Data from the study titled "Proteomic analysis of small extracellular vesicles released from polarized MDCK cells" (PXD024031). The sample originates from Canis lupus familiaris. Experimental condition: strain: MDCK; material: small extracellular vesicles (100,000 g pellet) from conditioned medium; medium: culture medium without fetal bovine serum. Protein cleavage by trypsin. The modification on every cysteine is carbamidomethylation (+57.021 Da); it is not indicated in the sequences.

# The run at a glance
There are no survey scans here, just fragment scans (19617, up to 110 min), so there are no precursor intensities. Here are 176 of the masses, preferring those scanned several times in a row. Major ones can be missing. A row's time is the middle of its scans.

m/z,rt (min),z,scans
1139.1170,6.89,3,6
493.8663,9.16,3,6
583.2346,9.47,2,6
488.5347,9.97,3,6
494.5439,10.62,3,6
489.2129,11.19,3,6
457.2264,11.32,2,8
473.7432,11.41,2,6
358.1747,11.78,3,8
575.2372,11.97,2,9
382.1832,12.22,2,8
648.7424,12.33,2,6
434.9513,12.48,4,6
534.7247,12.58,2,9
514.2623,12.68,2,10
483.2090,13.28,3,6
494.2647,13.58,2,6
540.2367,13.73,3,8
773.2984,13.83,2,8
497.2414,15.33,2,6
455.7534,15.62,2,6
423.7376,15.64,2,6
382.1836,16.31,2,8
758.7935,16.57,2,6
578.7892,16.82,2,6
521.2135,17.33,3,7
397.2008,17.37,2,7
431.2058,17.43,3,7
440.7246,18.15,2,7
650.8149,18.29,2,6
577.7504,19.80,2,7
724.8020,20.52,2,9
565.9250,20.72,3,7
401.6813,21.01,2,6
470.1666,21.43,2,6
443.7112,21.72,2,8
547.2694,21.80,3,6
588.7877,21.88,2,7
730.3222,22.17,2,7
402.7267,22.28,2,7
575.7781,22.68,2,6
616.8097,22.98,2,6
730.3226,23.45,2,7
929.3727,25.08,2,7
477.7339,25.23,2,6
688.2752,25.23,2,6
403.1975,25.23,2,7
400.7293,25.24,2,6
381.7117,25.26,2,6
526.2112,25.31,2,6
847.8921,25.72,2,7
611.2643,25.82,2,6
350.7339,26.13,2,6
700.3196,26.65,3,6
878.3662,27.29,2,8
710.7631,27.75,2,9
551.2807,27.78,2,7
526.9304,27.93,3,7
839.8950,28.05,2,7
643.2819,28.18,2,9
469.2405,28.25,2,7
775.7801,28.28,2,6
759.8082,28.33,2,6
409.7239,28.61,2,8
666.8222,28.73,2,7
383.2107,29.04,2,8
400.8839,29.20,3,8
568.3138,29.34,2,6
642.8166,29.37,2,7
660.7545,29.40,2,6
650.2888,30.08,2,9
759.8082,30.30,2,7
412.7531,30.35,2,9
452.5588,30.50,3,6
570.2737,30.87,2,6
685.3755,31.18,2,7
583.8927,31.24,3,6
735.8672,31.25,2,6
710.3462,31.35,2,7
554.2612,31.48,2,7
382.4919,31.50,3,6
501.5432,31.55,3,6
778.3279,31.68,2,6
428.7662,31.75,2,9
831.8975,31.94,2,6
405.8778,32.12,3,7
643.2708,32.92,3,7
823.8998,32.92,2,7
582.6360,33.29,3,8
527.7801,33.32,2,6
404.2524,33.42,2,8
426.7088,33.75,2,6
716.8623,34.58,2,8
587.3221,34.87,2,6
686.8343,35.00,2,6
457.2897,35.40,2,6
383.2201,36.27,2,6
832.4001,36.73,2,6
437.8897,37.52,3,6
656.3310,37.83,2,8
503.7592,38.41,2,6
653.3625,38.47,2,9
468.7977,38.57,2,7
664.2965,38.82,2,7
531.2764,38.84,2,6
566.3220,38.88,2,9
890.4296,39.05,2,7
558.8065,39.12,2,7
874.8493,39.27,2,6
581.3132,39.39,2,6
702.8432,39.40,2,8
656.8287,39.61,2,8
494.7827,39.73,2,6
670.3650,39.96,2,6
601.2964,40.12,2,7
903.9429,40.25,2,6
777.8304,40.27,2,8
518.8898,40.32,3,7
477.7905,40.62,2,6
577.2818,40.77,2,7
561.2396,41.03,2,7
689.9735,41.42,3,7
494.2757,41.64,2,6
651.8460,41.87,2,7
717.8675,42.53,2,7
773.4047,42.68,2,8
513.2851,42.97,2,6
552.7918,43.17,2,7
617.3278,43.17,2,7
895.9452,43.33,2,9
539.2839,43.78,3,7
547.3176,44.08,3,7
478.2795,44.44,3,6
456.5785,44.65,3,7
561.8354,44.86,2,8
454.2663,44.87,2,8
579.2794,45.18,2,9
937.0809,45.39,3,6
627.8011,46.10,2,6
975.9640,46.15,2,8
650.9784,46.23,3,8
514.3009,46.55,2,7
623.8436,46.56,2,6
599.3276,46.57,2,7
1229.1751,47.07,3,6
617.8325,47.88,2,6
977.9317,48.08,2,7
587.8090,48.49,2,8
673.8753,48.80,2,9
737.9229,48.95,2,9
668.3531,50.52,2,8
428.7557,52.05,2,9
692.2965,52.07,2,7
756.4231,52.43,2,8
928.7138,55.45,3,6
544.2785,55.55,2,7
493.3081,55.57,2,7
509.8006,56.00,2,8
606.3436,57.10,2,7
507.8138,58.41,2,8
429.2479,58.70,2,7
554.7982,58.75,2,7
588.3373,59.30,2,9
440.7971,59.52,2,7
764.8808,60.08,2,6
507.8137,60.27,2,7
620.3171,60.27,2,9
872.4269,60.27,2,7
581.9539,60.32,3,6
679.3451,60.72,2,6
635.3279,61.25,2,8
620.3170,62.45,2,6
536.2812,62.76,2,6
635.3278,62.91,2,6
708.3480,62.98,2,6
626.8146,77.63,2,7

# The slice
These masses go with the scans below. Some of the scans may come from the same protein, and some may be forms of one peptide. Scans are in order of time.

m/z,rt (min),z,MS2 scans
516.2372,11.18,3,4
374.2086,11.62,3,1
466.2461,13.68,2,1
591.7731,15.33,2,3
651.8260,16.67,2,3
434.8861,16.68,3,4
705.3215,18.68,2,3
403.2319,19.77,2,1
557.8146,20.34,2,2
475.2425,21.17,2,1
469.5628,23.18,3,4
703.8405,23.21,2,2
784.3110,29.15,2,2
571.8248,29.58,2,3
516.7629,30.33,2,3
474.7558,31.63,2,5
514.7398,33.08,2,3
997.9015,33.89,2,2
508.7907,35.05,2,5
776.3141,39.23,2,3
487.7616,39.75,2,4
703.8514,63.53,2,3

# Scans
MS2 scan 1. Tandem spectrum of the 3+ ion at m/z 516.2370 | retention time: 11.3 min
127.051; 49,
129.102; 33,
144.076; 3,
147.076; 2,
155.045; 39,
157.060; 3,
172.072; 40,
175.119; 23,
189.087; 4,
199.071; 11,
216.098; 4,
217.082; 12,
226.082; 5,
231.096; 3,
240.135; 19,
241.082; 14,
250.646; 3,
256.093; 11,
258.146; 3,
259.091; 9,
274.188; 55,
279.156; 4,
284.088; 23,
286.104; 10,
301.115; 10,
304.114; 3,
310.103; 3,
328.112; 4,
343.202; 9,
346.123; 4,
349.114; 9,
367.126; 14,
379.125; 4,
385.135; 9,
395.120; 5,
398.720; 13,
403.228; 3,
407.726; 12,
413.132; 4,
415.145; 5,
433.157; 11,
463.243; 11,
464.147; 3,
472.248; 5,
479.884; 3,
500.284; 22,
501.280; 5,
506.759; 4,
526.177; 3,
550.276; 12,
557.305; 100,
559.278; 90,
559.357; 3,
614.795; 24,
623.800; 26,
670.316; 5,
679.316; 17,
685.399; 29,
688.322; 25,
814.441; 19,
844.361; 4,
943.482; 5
What it could be: {"GNEESSEEKGPEVR": "very high"}
Source protein: Stratifin (SFN, A0A8C0N3J1)
Interpreted peaks: 144.076 = a_2, 155.045 = b_2-17, 172.072 = b_2, 175.119 = y_1, 189.087 = int. ES-28, 199.071 = int. ES-18, 217.082 = int. ES, 231.096 = int. EE-28, 240.135 = int. EK-18, 241.082 = int. EE-18, 250.646 = y_4(2+), 258.146 = int. EK, 259.091 = int. EE, 274.188 = y_2, 279.156 = y_5(2+), 284.088 = b_3-17, 286.104 = int. ESS-18, 301.115 = b_3, 304.114 = int. ESS, 328.112 = int. EES-18, 343.202 = y_6(2+), 346.123 = int. EES, 398.720 = y_7-18(2+), 403.228 = y_3, 407.726 = y_7(2+), 413.132 = b_4-17, 433.157 = int. EESS, 463.243 = y_8-18(2+), 472.248 = y_8(2+), 500.284 = y_4, 506.759 = y_9-18(2+), 550.276 = y_10-18(2+), 557.305 = y_5, 559.278 = y_10(2+), 614.795 = y_11-18(2+), 623.800 = y_11(2+), 679.316 = y_12-18(2+), 685.399 = y_6, 688.322 = y_12(2+), 814.441 = y_7, 943.482 = y_8

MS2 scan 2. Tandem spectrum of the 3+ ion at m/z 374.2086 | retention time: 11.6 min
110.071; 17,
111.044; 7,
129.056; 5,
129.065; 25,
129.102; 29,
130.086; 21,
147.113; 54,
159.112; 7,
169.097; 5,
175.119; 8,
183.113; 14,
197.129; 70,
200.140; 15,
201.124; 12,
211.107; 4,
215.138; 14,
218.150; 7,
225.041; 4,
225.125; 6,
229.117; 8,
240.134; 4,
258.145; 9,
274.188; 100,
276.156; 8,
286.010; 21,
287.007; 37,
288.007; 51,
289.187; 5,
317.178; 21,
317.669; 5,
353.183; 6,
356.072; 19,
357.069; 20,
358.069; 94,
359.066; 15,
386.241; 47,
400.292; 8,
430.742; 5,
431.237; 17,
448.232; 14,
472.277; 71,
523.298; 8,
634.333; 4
What it could be: no confident match

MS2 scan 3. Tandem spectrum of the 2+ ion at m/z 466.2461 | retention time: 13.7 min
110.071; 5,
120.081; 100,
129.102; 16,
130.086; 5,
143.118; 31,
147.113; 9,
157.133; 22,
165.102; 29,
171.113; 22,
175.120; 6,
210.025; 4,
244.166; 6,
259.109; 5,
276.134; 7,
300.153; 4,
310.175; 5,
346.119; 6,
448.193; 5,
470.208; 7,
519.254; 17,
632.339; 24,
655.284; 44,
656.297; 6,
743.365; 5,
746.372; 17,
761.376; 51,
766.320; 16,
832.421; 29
What it could be: {"VAELEQSR": "very high"}
Source protein: Collagen alpha-1(XVII) chain (COL17A1, Q9N281)
Interpreted peaks: 143.118 = a_2, 171.113 = b_2, 175.120 = y_1, 300.153 = b_3, 519.254 = y_4, 632.339 = y_5, 743.365 = y_6-18, 761.376 = y_6, 832.421 = y_7

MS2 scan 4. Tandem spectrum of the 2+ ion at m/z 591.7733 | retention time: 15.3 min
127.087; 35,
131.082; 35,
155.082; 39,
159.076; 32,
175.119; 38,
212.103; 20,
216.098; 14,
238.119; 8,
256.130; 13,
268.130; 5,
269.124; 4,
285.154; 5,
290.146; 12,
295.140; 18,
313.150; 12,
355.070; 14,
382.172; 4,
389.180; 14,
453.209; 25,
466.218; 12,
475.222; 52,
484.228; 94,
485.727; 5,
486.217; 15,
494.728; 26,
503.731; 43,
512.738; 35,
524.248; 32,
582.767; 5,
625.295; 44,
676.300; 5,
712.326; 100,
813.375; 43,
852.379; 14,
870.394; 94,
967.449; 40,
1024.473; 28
What it could be: {"SAGPGTSTAYDR": "very high"}
Source protein: Claudin-3 (CLDN3, Q95KM5)
Interpreted peaks: 127.087 = int. GP-28, 131.082 = a_2, 155.082 = int. GP, 159.076 = b_2, 175.119 = y_1, 212.103 = int. GPG, 216.098 = b_3, 238.119 = int. PGT-18, 256.130 = int. PGT, 285.154 = a_4, 290.146 = y_2, 295.140 = b_4-18, 313.150 = b_4, 453.209 = y_3, 475.222 = y_9-18(2+), 484.228 = y_9(2+), 503.731 = y_10-18(2+), 512.738 = y_10(2+), 524.248 = y_4, 582.767 = prec-18(2+), 625.295 = y_5, 712.326 = y_6, 813.375 = y_7, 852.379 = y_8-18, 870.394 = y_8, 967.449 = y_9, 1024.473 = y_10

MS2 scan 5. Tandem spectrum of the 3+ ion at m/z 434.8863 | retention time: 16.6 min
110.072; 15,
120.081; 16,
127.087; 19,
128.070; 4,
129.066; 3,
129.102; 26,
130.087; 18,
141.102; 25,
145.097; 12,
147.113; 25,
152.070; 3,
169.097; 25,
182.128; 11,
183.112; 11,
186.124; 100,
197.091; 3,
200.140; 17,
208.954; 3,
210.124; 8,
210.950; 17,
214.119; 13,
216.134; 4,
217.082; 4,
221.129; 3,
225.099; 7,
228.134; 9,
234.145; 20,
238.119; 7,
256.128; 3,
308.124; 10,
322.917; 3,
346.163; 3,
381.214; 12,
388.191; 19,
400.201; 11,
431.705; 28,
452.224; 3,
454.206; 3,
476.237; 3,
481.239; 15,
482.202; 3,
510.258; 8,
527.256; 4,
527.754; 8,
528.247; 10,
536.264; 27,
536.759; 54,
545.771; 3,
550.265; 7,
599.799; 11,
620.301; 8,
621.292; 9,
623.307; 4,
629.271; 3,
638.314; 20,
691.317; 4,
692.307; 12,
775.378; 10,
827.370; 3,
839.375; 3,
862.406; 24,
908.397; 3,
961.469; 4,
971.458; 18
What it could be: {"NVQVSHQEFSK": "very high"}
Source protein: Programmed cell death 6-interacting protein (PDCD6IP, A0A8C0PIN7)
Interpreted peaks: 110.072 = immonium H, 120.081 = immonium F, 129.102 = y_1-18, 130.087 = y_1-17, 147.113 = y_1, 186.124 = a_2, 197.091 = b_2-17, 200.140 = int. VQ-28, 214.119 = b_2, 216.134 = y_2-18, 225.099 = int. SH, 228.134 = int. VQ, 234.145 = y_2, 381.214 = y_3, 388.191 = y_6(2+), 431.705 = y_7(2+), 452.224 = int. QVSH, 481.239 = y_8(2+), 482.202 = int. SHQE, 510.258 = y_4, 536.264 = y_9-18(2+), 536.759 = y_9-17(2+), 620.301 = y_5-18, 621.292 = y_5-17, 638.314 = y_5, 775.378 = y_6, 862.406 = y_7, 961.469 = y_8

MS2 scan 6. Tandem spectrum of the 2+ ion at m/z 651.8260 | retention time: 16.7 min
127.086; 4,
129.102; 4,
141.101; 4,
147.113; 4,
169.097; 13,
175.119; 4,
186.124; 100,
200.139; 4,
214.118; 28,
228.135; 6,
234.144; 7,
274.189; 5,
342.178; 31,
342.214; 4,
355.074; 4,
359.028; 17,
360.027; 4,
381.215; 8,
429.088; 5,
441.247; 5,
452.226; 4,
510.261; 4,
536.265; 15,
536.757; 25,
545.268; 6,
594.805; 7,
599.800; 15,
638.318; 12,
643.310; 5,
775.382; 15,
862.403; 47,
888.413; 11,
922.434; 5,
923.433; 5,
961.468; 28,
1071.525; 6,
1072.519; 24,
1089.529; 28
Same neutral mass as scan 5, at another charge and at about the same time. The peaks in common include scan 5's y_1, y_2, y_3, y_4, y_5, y_6, y_7 and y_8.
What it could be: {"NVQVSHQEFSK": "very high"}
Source protein: Programmed cell death 6-interacting protein (PDCD6IP, A0A8C0PIN7)
Interpreted peaks: 129.102 = y_1-18, 147.113 = y_1, 186.124 = a_2, 200.139 = int. VQ-28, 214.118 = b_2, 228.135 = int. VQ, 234.144 = y_2, 342.178 = b_3, 381.215 = y_3, 441.247 = b_4, 452.226 = int. QVSH, 510.261 = y_4, 536.265 = y_9-18(2+), 536.757 = y_9-17(2+), 545.268 = y_9(2+), 594.805 = y_10(2+), 638.318 = y_5, 643.310 = prec-17(2+), 775.382 = y_6, 862.403 = y_7, 922.434 = b_8, 923.433 = b_8 iso1, 961.468 = y_8, 1071.525 = y_9-18, 1072.519 = y_9-17, 1089.529 = y_9

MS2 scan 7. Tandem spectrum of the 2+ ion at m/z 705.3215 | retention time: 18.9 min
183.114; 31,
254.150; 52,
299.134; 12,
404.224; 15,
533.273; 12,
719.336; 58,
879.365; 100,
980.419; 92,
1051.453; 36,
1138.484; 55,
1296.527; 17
What it could be: {"ISASATCGEEASAR": "very high"}
Source protein: Laminin subunit alpha-5 (LAMA5, A0A8C0TLC0)
Interpreted peaks: 183.114 = b_2-18, 254.150 = b_3-18, 404.224 = y_4, 533.273 = y_5, 719.336 = y_7, 879.365 = y_8, 980.419 = y_9, 1051.453 = y_10, 1138.484 = y_11

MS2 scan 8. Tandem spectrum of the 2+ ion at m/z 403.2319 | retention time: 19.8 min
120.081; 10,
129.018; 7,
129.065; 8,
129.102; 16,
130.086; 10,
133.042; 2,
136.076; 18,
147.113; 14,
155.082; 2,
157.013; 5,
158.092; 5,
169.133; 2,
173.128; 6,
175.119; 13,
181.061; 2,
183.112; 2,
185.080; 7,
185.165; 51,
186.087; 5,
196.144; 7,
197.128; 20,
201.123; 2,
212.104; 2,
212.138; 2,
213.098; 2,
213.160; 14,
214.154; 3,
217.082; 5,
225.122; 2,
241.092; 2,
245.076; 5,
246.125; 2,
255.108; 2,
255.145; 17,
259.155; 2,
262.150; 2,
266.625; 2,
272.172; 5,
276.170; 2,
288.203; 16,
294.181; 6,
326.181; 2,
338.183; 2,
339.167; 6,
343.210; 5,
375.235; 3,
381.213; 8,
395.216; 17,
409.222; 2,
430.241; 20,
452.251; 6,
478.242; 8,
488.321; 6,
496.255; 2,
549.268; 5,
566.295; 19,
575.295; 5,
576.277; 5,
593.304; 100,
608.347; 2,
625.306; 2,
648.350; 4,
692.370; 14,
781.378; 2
What it could be: {"IVYSAPR": "very high"}
Source protein: Claudin-3 (CLDN3, Q95KM5)
Interpreted peaks: 136.076 = immonium Y, 158.092 = y_1-17, 175.119 = y_1, 185.165 = a_2, 213.160 = b_2, 255.145 = y_2-17, 272.172 = y_2, 326.181 = y_3-17, 343.210 = y_3, 430.241 = y_4, 575.295 = y_5-18, 576.277 = y_5-17, 593.304 = y_5, 692.370 = y_6

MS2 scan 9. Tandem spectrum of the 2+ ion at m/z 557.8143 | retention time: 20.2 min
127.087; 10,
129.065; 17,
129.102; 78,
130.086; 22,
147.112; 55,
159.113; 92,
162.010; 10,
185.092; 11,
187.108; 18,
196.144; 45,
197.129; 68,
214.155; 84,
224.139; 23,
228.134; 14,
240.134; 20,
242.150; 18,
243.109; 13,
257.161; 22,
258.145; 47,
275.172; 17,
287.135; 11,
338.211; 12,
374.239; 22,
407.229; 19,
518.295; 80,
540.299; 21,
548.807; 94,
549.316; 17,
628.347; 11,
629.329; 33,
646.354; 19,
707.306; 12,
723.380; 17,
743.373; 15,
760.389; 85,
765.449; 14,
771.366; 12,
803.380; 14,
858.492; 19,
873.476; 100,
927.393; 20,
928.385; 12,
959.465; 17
What it could be: {"QLLNQGSVQK": "very high"}
Source protein: DnaJ homolog subfamily B member 11 (DNAJB11, P81999)
Interpreted peaks: 129.102 = y_1-18, 130.086 = y_1-17, 147.112 = y_1, 159.113 = int. SV-28, 187.108 = int. SV, 214.155 = a_2, 224.139 = b_2-18, 228.134 = int. LN, 242.150 = b_2, 243.109 = int. NQ, 257.161 = y_2-18, 258.145 = y_2-17, 275.172 = y_2, 338.211 = b_3-17, 374.239 = y_3, 518.295 = y_5, 548.807 = prec-18(2+), 628.347 = y_6-18, 629.329 = y_6-17, 646.354 = y_6, 723.380 = b_7-18, 743.373 = y_7-17, 760.389 = y_7, 873.476 = y_8

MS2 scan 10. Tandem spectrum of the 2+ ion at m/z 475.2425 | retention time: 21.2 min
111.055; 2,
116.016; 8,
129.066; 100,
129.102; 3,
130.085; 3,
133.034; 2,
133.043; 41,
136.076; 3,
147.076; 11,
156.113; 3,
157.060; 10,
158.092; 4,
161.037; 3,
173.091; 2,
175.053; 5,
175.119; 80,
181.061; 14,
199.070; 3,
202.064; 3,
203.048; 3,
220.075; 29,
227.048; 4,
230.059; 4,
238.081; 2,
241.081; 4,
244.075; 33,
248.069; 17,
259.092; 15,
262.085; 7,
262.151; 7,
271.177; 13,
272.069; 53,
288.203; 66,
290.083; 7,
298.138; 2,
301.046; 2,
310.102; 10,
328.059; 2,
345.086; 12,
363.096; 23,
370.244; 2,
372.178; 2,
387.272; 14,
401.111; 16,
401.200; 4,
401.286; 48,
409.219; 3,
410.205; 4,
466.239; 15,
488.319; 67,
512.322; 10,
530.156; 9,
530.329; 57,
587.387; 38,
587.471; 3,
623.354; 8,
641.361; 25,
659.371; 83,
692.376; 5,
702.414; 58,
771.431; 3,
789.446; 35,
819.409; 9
What it could be: {"CSDVTVIR": "very high"}
Source protein: Uridine phosphorylase 1 (A0A8C0N3G5)
Interpreted peaks: 133.043 = a_1, 158.092 = y_1-17, 175.119 = y_1, 220.075 = a_2, 230.059 = b_2-18, 248.069 = b_2, 271.177 = y_2-17, 288.203 = y_2, 345.086 = b_3-18, 363.096 = b_3, 370.244 = y_3-17, 387.272 = y_3, 466.239 = prec-18(2+), 488.319 = y_4, 587.387 = y_5, 702.414 = y_6, 771.431 = y_7-18, 789.446 = y_7

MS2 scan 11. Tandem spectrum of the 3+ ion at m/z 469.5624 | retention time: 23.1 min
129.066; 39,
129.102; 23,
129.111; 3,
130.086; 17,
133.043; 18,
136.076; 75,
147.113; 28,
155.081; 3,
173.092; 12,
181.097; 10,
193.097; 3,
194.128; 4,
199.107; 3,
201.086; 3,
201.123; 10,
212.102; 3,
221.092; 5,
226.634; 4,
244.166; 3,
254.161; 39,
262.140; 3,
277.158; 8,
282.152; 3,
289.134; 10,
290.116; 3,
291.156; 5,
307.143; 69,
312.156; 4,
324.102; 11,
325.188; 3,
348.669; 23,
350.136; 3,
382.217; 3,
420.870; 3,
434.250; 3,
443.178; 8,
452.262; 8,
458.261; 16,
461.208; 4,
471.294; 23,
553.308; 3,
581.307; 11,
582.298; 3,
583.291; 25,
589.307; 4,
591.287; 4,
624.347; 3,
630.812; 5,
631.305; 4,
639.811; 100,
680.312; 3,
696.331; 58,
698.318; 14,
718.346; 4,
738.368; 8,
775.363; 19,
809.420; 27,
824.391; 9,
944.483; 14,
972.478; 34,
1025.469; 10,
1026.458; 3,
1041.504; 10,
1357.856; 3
What it could be: {"GAPRPTEDLYCK": "very high"}
Source protein: Laminin subunit alpha-5 (LAMA5, A0A8C0TLC0)
Interpreted peaks: 129.066 = b_2, 129.102 = y_1-18, 130.086 = y_1-17, 133.043 = immonium C(cam), 136.076 = immonium Y, 147.113 = y_1, 181.097 = int. PT-18, 199.107 = int. PT, 254.161 = int. PR, 282.152 = b_6-17(2+), 289.134 = y_2-18, 290.116 = y_2-17, 307.143 = y_2, 324.102 = int. YC, 382.217 = b_4, 443.178 = int. PTED, 452.262 = int. PRPT, 581.307 = int. PRPTE, 583.291 = y_4, 591.287 = y_9(2+), 630.812 = y_10-18(2+), 639.811 = y_10(2+), 680.312 = y_5-18, 696.331 = int. PRPTED, 698.318 = y_5, 824.391 = b_8, 1025.469 = y_8

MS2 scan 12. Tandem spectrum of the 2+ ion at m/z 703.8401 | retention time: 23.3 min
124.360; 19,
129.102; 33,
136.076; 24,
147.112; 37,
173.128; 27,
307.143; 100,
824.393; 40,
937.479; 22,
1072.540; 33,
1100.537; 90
Same neutral mass as scan 11, in a different charge state and at about the same time. Recurring here: that scan's b_8, y_1 and y_2.
What it could be: {"GAPRPTEDLYCK": "high"}
Source protein: Laminin subunit alpha-5 (LAMA5, A0A8C0TLC0)
Interpreted peaks: 129.102 = y_1-18, 136.076 = immonium Y, 147.112 = y_1, 307.143 = y_2, 824.393 = b_8, 937.479 = b_9, 1072.540 = a_10, 1100.537 = b_10

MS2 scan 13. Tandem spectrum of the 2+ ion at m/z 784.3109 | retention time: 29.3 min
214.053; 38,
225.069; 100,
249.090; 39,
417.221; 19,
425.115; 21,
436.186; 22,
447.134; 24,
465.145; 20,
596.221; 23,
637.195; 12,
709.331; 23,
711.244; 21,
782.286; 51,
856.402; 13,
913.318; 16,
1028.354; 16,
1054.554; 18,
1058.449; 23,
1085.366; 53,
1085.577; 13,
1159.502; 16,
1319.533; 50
What it could be: {"TM[Oxidation]CTSDFYEGQGR": "very high"}
Source protein: Uridine phosphorylase 1 (A0A8C0N3G5)
Interpreted peaks: 249.090 = b_2, 417.221 = y_4, 709.331 = y_6, 856.402 = y_7, 1058.449 = y_9, 1159.502 = y_10, 1319.533 = y_11

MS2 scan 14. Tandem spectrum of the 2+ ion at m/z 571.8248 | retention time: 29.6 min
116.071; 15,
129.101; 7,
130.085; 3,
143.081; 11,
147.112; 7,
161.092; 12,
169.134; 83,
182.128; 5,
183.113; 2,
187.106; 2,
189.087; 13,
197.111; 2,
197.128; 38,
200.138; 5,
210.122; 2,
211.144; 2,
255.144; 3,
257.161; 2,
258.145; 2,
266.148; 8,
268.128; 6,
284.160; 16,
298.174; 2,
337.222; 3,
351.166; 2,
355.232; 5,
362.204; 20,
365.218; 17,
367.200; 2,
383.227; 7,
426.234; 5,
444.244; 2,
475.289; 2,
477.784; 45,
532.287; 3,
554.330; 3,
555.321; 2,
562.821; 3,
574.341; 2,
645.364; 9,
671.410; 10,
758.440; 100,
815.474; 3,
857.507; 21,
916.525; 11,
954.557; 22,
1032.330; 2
What it could be: {"STPVSVPISQK": "very high"}
Source protein: Programmed cell death 6-interacting protein (PDCD6IP, A0A8C0PIN7)
Interpreted peaks: 129.101 = y_1-18, 130.085 = y_1-17, 147.112 = y_1, 161.092 = a_2, 169.134 = int. PV-28, 187.106 = int. VS, 189.087 = b_2, 197.128 = int. PV, 211.144 = int. PI, 257.161 = y_2-18, 258.145 = a_3, 266.148 = int. PVS-18, 268.128 = b_3-18, 284.160 = int. PVS, 298.174 = int. TPV, 362.204 = y_3, 367.200 = b_4-18, 383.227 = int. PVSV, 426.234 = int. PISQ, 475.289 = y_4, 477.784 = y_9(2+), 554.330 = y_5-18, 562.821 = prec-18(2+), 671.410 = y_6, 758.440 = y_7, 857.507 = y_8, 954.557 = y_9
Likely also present: QVTGIITQGAR (2+), giving 532.287 = y_5, 645.364 = y_6, 815.474 = y_8, 916.525 = y_9

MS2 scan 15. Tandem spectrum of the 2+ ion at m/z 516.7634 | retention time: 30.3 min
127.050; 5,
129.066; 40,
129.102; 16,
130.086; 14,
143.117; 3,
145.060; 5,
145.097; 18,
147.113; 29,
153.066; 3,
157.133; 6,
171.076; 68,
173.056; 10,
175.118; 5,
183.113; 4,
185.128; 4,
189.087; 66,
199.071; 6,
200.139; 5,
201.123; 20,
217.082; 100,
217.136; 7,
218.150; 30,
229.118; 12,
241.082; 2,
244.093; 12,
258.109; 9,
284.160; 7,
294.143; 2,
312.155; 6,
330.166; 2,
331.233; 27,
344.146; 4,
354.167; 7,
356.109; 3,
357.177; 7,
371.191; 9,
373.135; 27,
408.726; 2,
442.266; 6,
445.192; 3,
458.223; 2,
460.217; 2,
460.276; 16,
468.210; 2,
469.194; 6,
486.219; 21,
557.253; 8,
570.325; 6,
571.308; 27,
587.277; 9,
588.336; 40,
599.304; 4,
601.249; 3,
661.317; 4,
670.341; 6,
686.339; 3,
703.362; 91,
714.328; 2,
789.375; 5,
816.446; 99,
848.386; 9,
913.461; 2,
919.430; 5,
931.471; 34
What it could be: {"TDLDQELAK": "very high"}
Source protein: Uridine phosphorylase 1 (A0A8C0N3G5)
Interpreted peaks: 129.102 = y_1-18, 130.086 = y_1-17, 147.113 = y_1, 157.133 = int. LA-28, 185.128 = int. LA, 189.087 = a_2, 199.071 = b_2-18, 200.139 = y_2-18, 201.123 = y_2-17, 217.082 = b_2, 218.150 = y_2, 229.118 = int. DL, 244.093 = int. DQ, 258.109 = int. QE, 312.155 = b_3-18, 330.166 = b_3, 331.233 = y_3, 344.146 = int. DLD, 357.177 = int. LDQ, 371.191 = int. QEL, 373.135 = int. DQE, 408.726 = y_7(2+), 442.266 = y_4-18, 445.192 = b_4, 460.276 = y_4, 486.219 = int. LDQE, 570.325 = y_5-18, 571.308 = y_5-17, 588.336 = y_5, 686.339 = y_6-17, 703.362 = y_6, 816.446 = y_7, 913.461 = y_8-18, 931.471 = y_8

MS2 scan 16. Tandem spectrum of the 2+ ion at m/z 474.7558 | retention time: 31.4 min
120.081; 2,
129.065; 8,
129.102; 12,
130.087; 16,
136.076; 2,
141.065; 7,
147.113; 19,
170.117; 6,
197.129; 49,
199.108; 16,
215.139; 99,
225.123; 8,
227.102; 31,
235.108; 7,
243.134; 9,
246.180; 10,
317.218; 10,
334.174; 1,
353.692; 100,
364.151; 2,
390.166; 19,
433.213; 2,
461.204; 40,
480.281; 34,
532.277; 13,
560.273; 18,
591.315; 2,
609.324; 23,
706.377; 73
What it could be: {"ELPEYAVK": "very high"}
Source protein: Vitamin D-binding protein (GC, Q3MHN5, Bos taurus), a common contaminant
Interpreted peaks: 129.102 = y_1-18, 130.087 = y_1-17, 136.076 = immonium Y, 147.113 = y_1, 199.108 = int. PE-28, 215.139 = a_2, 225.123 = b_2-18, 227.102 = int. PE, 235.108 = int. YA, 243.134 = b_2, 246.180 = y_2, 317.218 = y_3, 334.174 = int. YAV, 353.692 = y_6(2+), 364.151 = int. EYA, 390.166 = int. PEY, 461.204 = int. PEYA, 480.281 = y_4, 560.273 = int. PEYAV, 591.315 = y_5-18, 609.324 = y_5, 706.377 = y_6

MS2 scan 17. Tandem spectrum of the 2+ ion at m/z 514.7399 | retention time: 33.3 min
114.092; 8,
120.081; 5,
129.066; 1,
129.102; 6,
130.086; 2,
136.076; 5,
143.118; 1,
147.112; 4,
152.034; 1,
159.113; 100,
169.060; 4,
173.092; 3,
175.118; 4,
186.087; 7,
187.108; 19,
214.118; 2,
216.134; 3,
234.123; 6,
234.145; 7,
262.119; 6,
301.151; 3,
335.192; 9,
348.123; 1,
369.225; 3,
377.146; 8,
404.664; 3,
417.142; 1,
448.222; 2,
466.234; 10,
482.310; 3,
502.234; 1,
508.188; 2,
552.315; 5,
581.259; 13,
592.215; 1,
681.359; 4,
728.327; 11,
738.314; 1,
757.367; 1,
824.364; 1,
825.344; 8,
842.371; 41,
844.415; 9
What it could be: {"SVNFDMTSK": "very high"}
Source protein: Programmed cell death 6-interacting protein (PDCD6IP, A0A8C0PIN7)
Interpreted peaks: 120.081 = immonium F, 129.102 = y_1-18, 130.086 = y_1-17, 147.112 = y_1, 159.113 = a_2, 187.108 = b_2, 214.118 = int. VN, 216.134 = y_2-18, 234.123 = int. NF-28, 234.145 = y_2, 262.119 = int. NF, 301.151 = b_3, 335.192 = y_3, 348.123 = int. DMT, 377.146 = int. NFD, 448.222 = b_4, 466.234 = y_4, 508.188 = int. NFDM, 581.259 = y_5, 728.327 = y_6, 824.364 = y_7-18, 825.344 = y_7-17, 842.371 = y_7

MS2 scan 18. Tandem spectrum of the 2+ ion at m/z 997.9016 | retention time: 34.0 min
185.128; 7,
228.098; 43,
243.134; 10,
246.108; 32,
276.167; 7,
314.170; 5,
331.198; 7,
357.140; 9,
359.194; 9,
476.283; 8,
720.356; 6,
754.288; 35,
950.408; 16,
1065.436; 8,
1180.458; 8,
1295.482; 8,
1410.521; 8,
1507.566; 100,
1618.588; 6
What it could be: {"SSALEPDDDDDDEDTVTR": "very high"}
Source protein: EVA1 domain-containing protein (A0A8C0QLG1)
Interpreted peaks: 185.128 = int. AL, 228.098 = b_3-18, 243.134 = int. LE, 246.108 = b_3, 276.167 = y_2, 314.170 = int. ALE, 331.198 = a_4, 359.194 = b_4, 476.283 = y_4, 720.356 = y_6, 754.288 = y_13(2+), 950.408 = y_8, 1065.436 = y_9, 1180.458 = y_10, 1295.482 = y_11, 1410.521 = y_12, 1507.566 = y_13, 1618.588 = y_14-18

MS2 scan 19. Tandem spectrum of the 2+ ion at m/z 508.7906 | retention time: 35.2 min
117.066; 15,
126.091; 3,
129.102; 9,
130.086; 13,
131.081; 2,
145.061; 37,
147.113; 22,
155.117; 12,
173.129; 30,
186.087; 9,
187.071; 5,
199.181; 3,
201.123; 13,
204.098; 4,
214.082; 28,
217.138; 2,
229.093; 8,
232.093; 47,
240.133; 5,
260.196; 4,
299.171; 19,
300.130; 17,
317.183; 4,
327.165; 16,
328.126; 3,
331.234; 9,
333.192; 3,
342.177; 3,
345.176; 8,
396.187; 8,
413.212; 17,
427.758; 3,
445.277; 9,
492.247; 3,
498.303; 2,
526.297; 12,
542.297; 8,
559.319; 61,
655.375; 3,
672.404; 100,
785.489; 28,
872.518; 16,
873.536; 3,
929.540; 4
What it could be: {"SGSLLNNAIK": "very high"}
Source protein: Alpha-2-macroglobulin (A2M, A0A8C0PDB0)
Interpreted peaks: 117.066 = a_2, 129.102 = y_1-18, 130.086 = y_1-17, 145.061 = b_2, 147.113 = y_1, 173.129 = int. SL-28, 186.087 = int. NA, 201.123 = int. SL, 204.098 = a_3, 214.082 = b_3-18, 229.093 = int. NN, 232.093 = b_3, 260.196 = y_2, 299.171 = int. NAI, 300.130 = int. NNA, 317.183 = a_4, 327.165 = b_4-18, 331.234 = y_3, 342.177 = int. LNN, 345.176 = b_4, 413.212 = int. LNNA, 427.758 = y_8-18(2+), 445.277 = y_4, 542.297 = y_5-17, 559.319 = y_5, 655.375 = y_6-17, 672.404 = y_6, 785.489 = y_7, 872.518 = y_8, 929.540 = y_9

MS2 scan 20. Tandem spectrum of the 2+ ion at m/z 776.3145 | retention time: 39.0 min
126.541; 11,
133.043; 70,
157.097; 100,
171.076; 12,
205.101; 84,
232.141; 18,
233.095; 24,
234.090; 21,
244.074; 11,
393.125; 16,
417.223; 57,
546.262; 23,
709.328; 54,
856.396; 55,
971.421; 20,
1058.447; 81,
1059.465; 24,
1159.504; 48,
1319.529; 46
Compared with scan 13, the neutral mass is about 15.99 Da lighter. Shared peaks include that scan's y_4, y_6, y_7, y_9, y_10 and y_11. Shifted by that mass: that scan's b_2 to 233.095.
What it could be: {"TMCTSDFYEGQGR": "very high"}
Source protein: Uridine phosphorylase 1 (A0A8C0N3G5)
Interpreted peaks: 133.043 = immonium C(cam), 205.101 = a_2, 232.141 = y_2, 233.095 = b_2, 393.125 = b_3, 417.223 = y_4, 546.262 = y_5, 709.328 = y_6, 856.396 = y_7, 971.421 = y_8, 1058.447 = y_9, 1159.504 = y_10, 1319.529 = y_11

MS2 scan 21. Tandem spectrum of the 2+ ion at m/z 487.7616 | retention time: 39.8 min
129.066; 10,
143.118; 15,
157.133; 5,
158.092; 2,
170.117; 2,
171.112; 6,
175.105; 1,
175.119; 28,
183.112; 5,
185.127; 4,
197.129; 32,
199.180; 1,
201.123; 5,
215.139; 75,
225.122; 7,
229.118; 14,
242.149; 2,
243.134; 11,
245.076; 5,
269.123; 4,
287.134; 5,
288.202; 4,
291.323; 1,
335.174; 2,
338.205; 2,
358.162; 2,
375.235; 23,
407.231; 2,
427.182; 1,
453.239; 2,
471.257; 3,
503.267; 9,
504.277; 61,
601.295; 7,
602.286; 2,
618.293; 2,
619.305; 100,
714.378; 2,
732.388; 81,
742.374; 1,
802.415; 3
What it could be: {"EILDESLR": "very high"}
Source protein: Programmed cell death 6-interacting protein (PDCD6IP, A0A8C0PIN7)
Interpreted peaks: 158.092 = y_1-17, 175.119 = y_1, 183.112 = int. SL-18, 201.123 = int. SL, 215.139 = a_2, 225.122 = b_2-18, 229.118 = int. LD, 243.134 = b_2, 245.076 = int. DE, 288.202 = y_2, 338.205 = b_3-18, 358.162 = int. LDE, 375.235 = y_3, 453.239 = b_4-18, 504.277 = y_4, 601.295 = y_5-18, 619.305 = y_5, 714.378 = y_6-18, 732.388 = y_6

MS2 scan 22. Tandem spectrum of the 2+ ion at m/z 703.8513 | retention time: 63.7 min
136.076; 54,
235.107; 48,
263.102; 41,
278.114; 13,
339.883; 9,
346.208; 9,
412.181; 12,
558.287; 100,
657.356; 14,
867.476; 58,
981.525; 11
What it could be: {"DFYNPLVPDAQK": "high"}
Source protein: Claudin-3 (CLDN3, Q95KM5)
Interpreted peaks: 136.076 = immonium Y, 235.107 = a_2, 263.102 = b_2, 278.114 = int. YN, 346.208 = y_3, 412.181 = int. PDAQ, 558.287 = y_5, 657.356 = y_6

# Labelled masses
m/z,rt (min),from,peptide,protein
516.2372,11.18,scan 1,GNEESSEEKGPEVR,SFN
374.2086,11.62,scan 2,not assigned,-
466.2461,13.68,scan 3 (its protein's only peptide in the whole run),VAELEQSR,COL17A1 (rests on one peptide)
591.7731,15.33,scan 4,SAGPGTSTAYDR,CLDN3
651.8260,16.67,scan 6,NVQVSHQEFSK,PDCD6IP
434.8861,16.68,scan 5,NVQVSHQEFSK,PDCD6IP
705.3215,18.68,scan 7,ISASATCGEEASAR,LAMA5
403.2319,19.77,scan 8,IVYSAPR,CLDN3
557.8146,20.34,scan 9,QLLNQGSVQK,DNAJB11
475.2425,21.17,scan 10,CSDVTVIR,Uridine phosphorylase 1 (A0A8C0N3G5)
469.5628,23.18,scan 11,GAPRPTEDLYCK,LAMA5
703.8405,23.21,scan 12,GAPRPTEDLYCK,LAMA5
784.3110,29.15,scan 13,TM[Oxidation]CTSDFYEGQGR,Uridine phosphorylase 1 (A0A8C0N3G5)
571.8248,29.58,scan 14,STPVSVPISQK,PDCD6IP
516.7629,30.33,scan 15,TDLDQELAK,Uridine phosphorylase 1 (A0A8C0N3G5)
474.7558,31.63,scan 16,ELPEYAVK,"GC of Bos taurus, a contaminant"
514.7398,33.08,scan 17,SVNFDMTSK,PDCD6IP
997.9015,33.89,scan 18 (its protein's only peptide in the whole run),SSALEPDDDDDDEDTVTR,EVA1 domain-containing protein (A0A8C0QLG1) (rests on one peptide)
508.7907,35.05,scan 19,SGSLLNNAIK,A2M
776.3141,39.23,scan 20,TMCTSDFYEGQGR,Uridine phosphorylase 1 (A0A8C0N3G5)
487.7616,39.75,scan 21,EILDESLR,PDCD6IP
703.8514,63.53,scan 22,DFYNPLVPDAQK,CLDN3

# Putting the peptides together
- Scans 4, 8 and 22: 3 peptides of Claudin-3 (CLDN3, Q95KM5). These scans cover residues 145-156 and 196-214 of its 218 residues.
- Scans 5, 6, 14, 17 and 21: 4 peptides of Programmed cell death 6-interacting protein (PDCD6IP, A0A8C0PIN7). These scans cover residues 340-350, 449-456, 575-583 and 628-638 of its 913 residues.
- Scans 7, 11 and 12: 2 peptides of Laminin subunit alpha-5 (LAMA5, A0A8C0TLC0). These scans cover residues 63-88 of its 3597 residues.
- Scans 10, 13, 15 and 20: 3 peptides of Uridine phosphorylase 1 (A0A8C0N3G5). These scans cover residues 262-269, 311-319 and 338-350 of its 600 residues.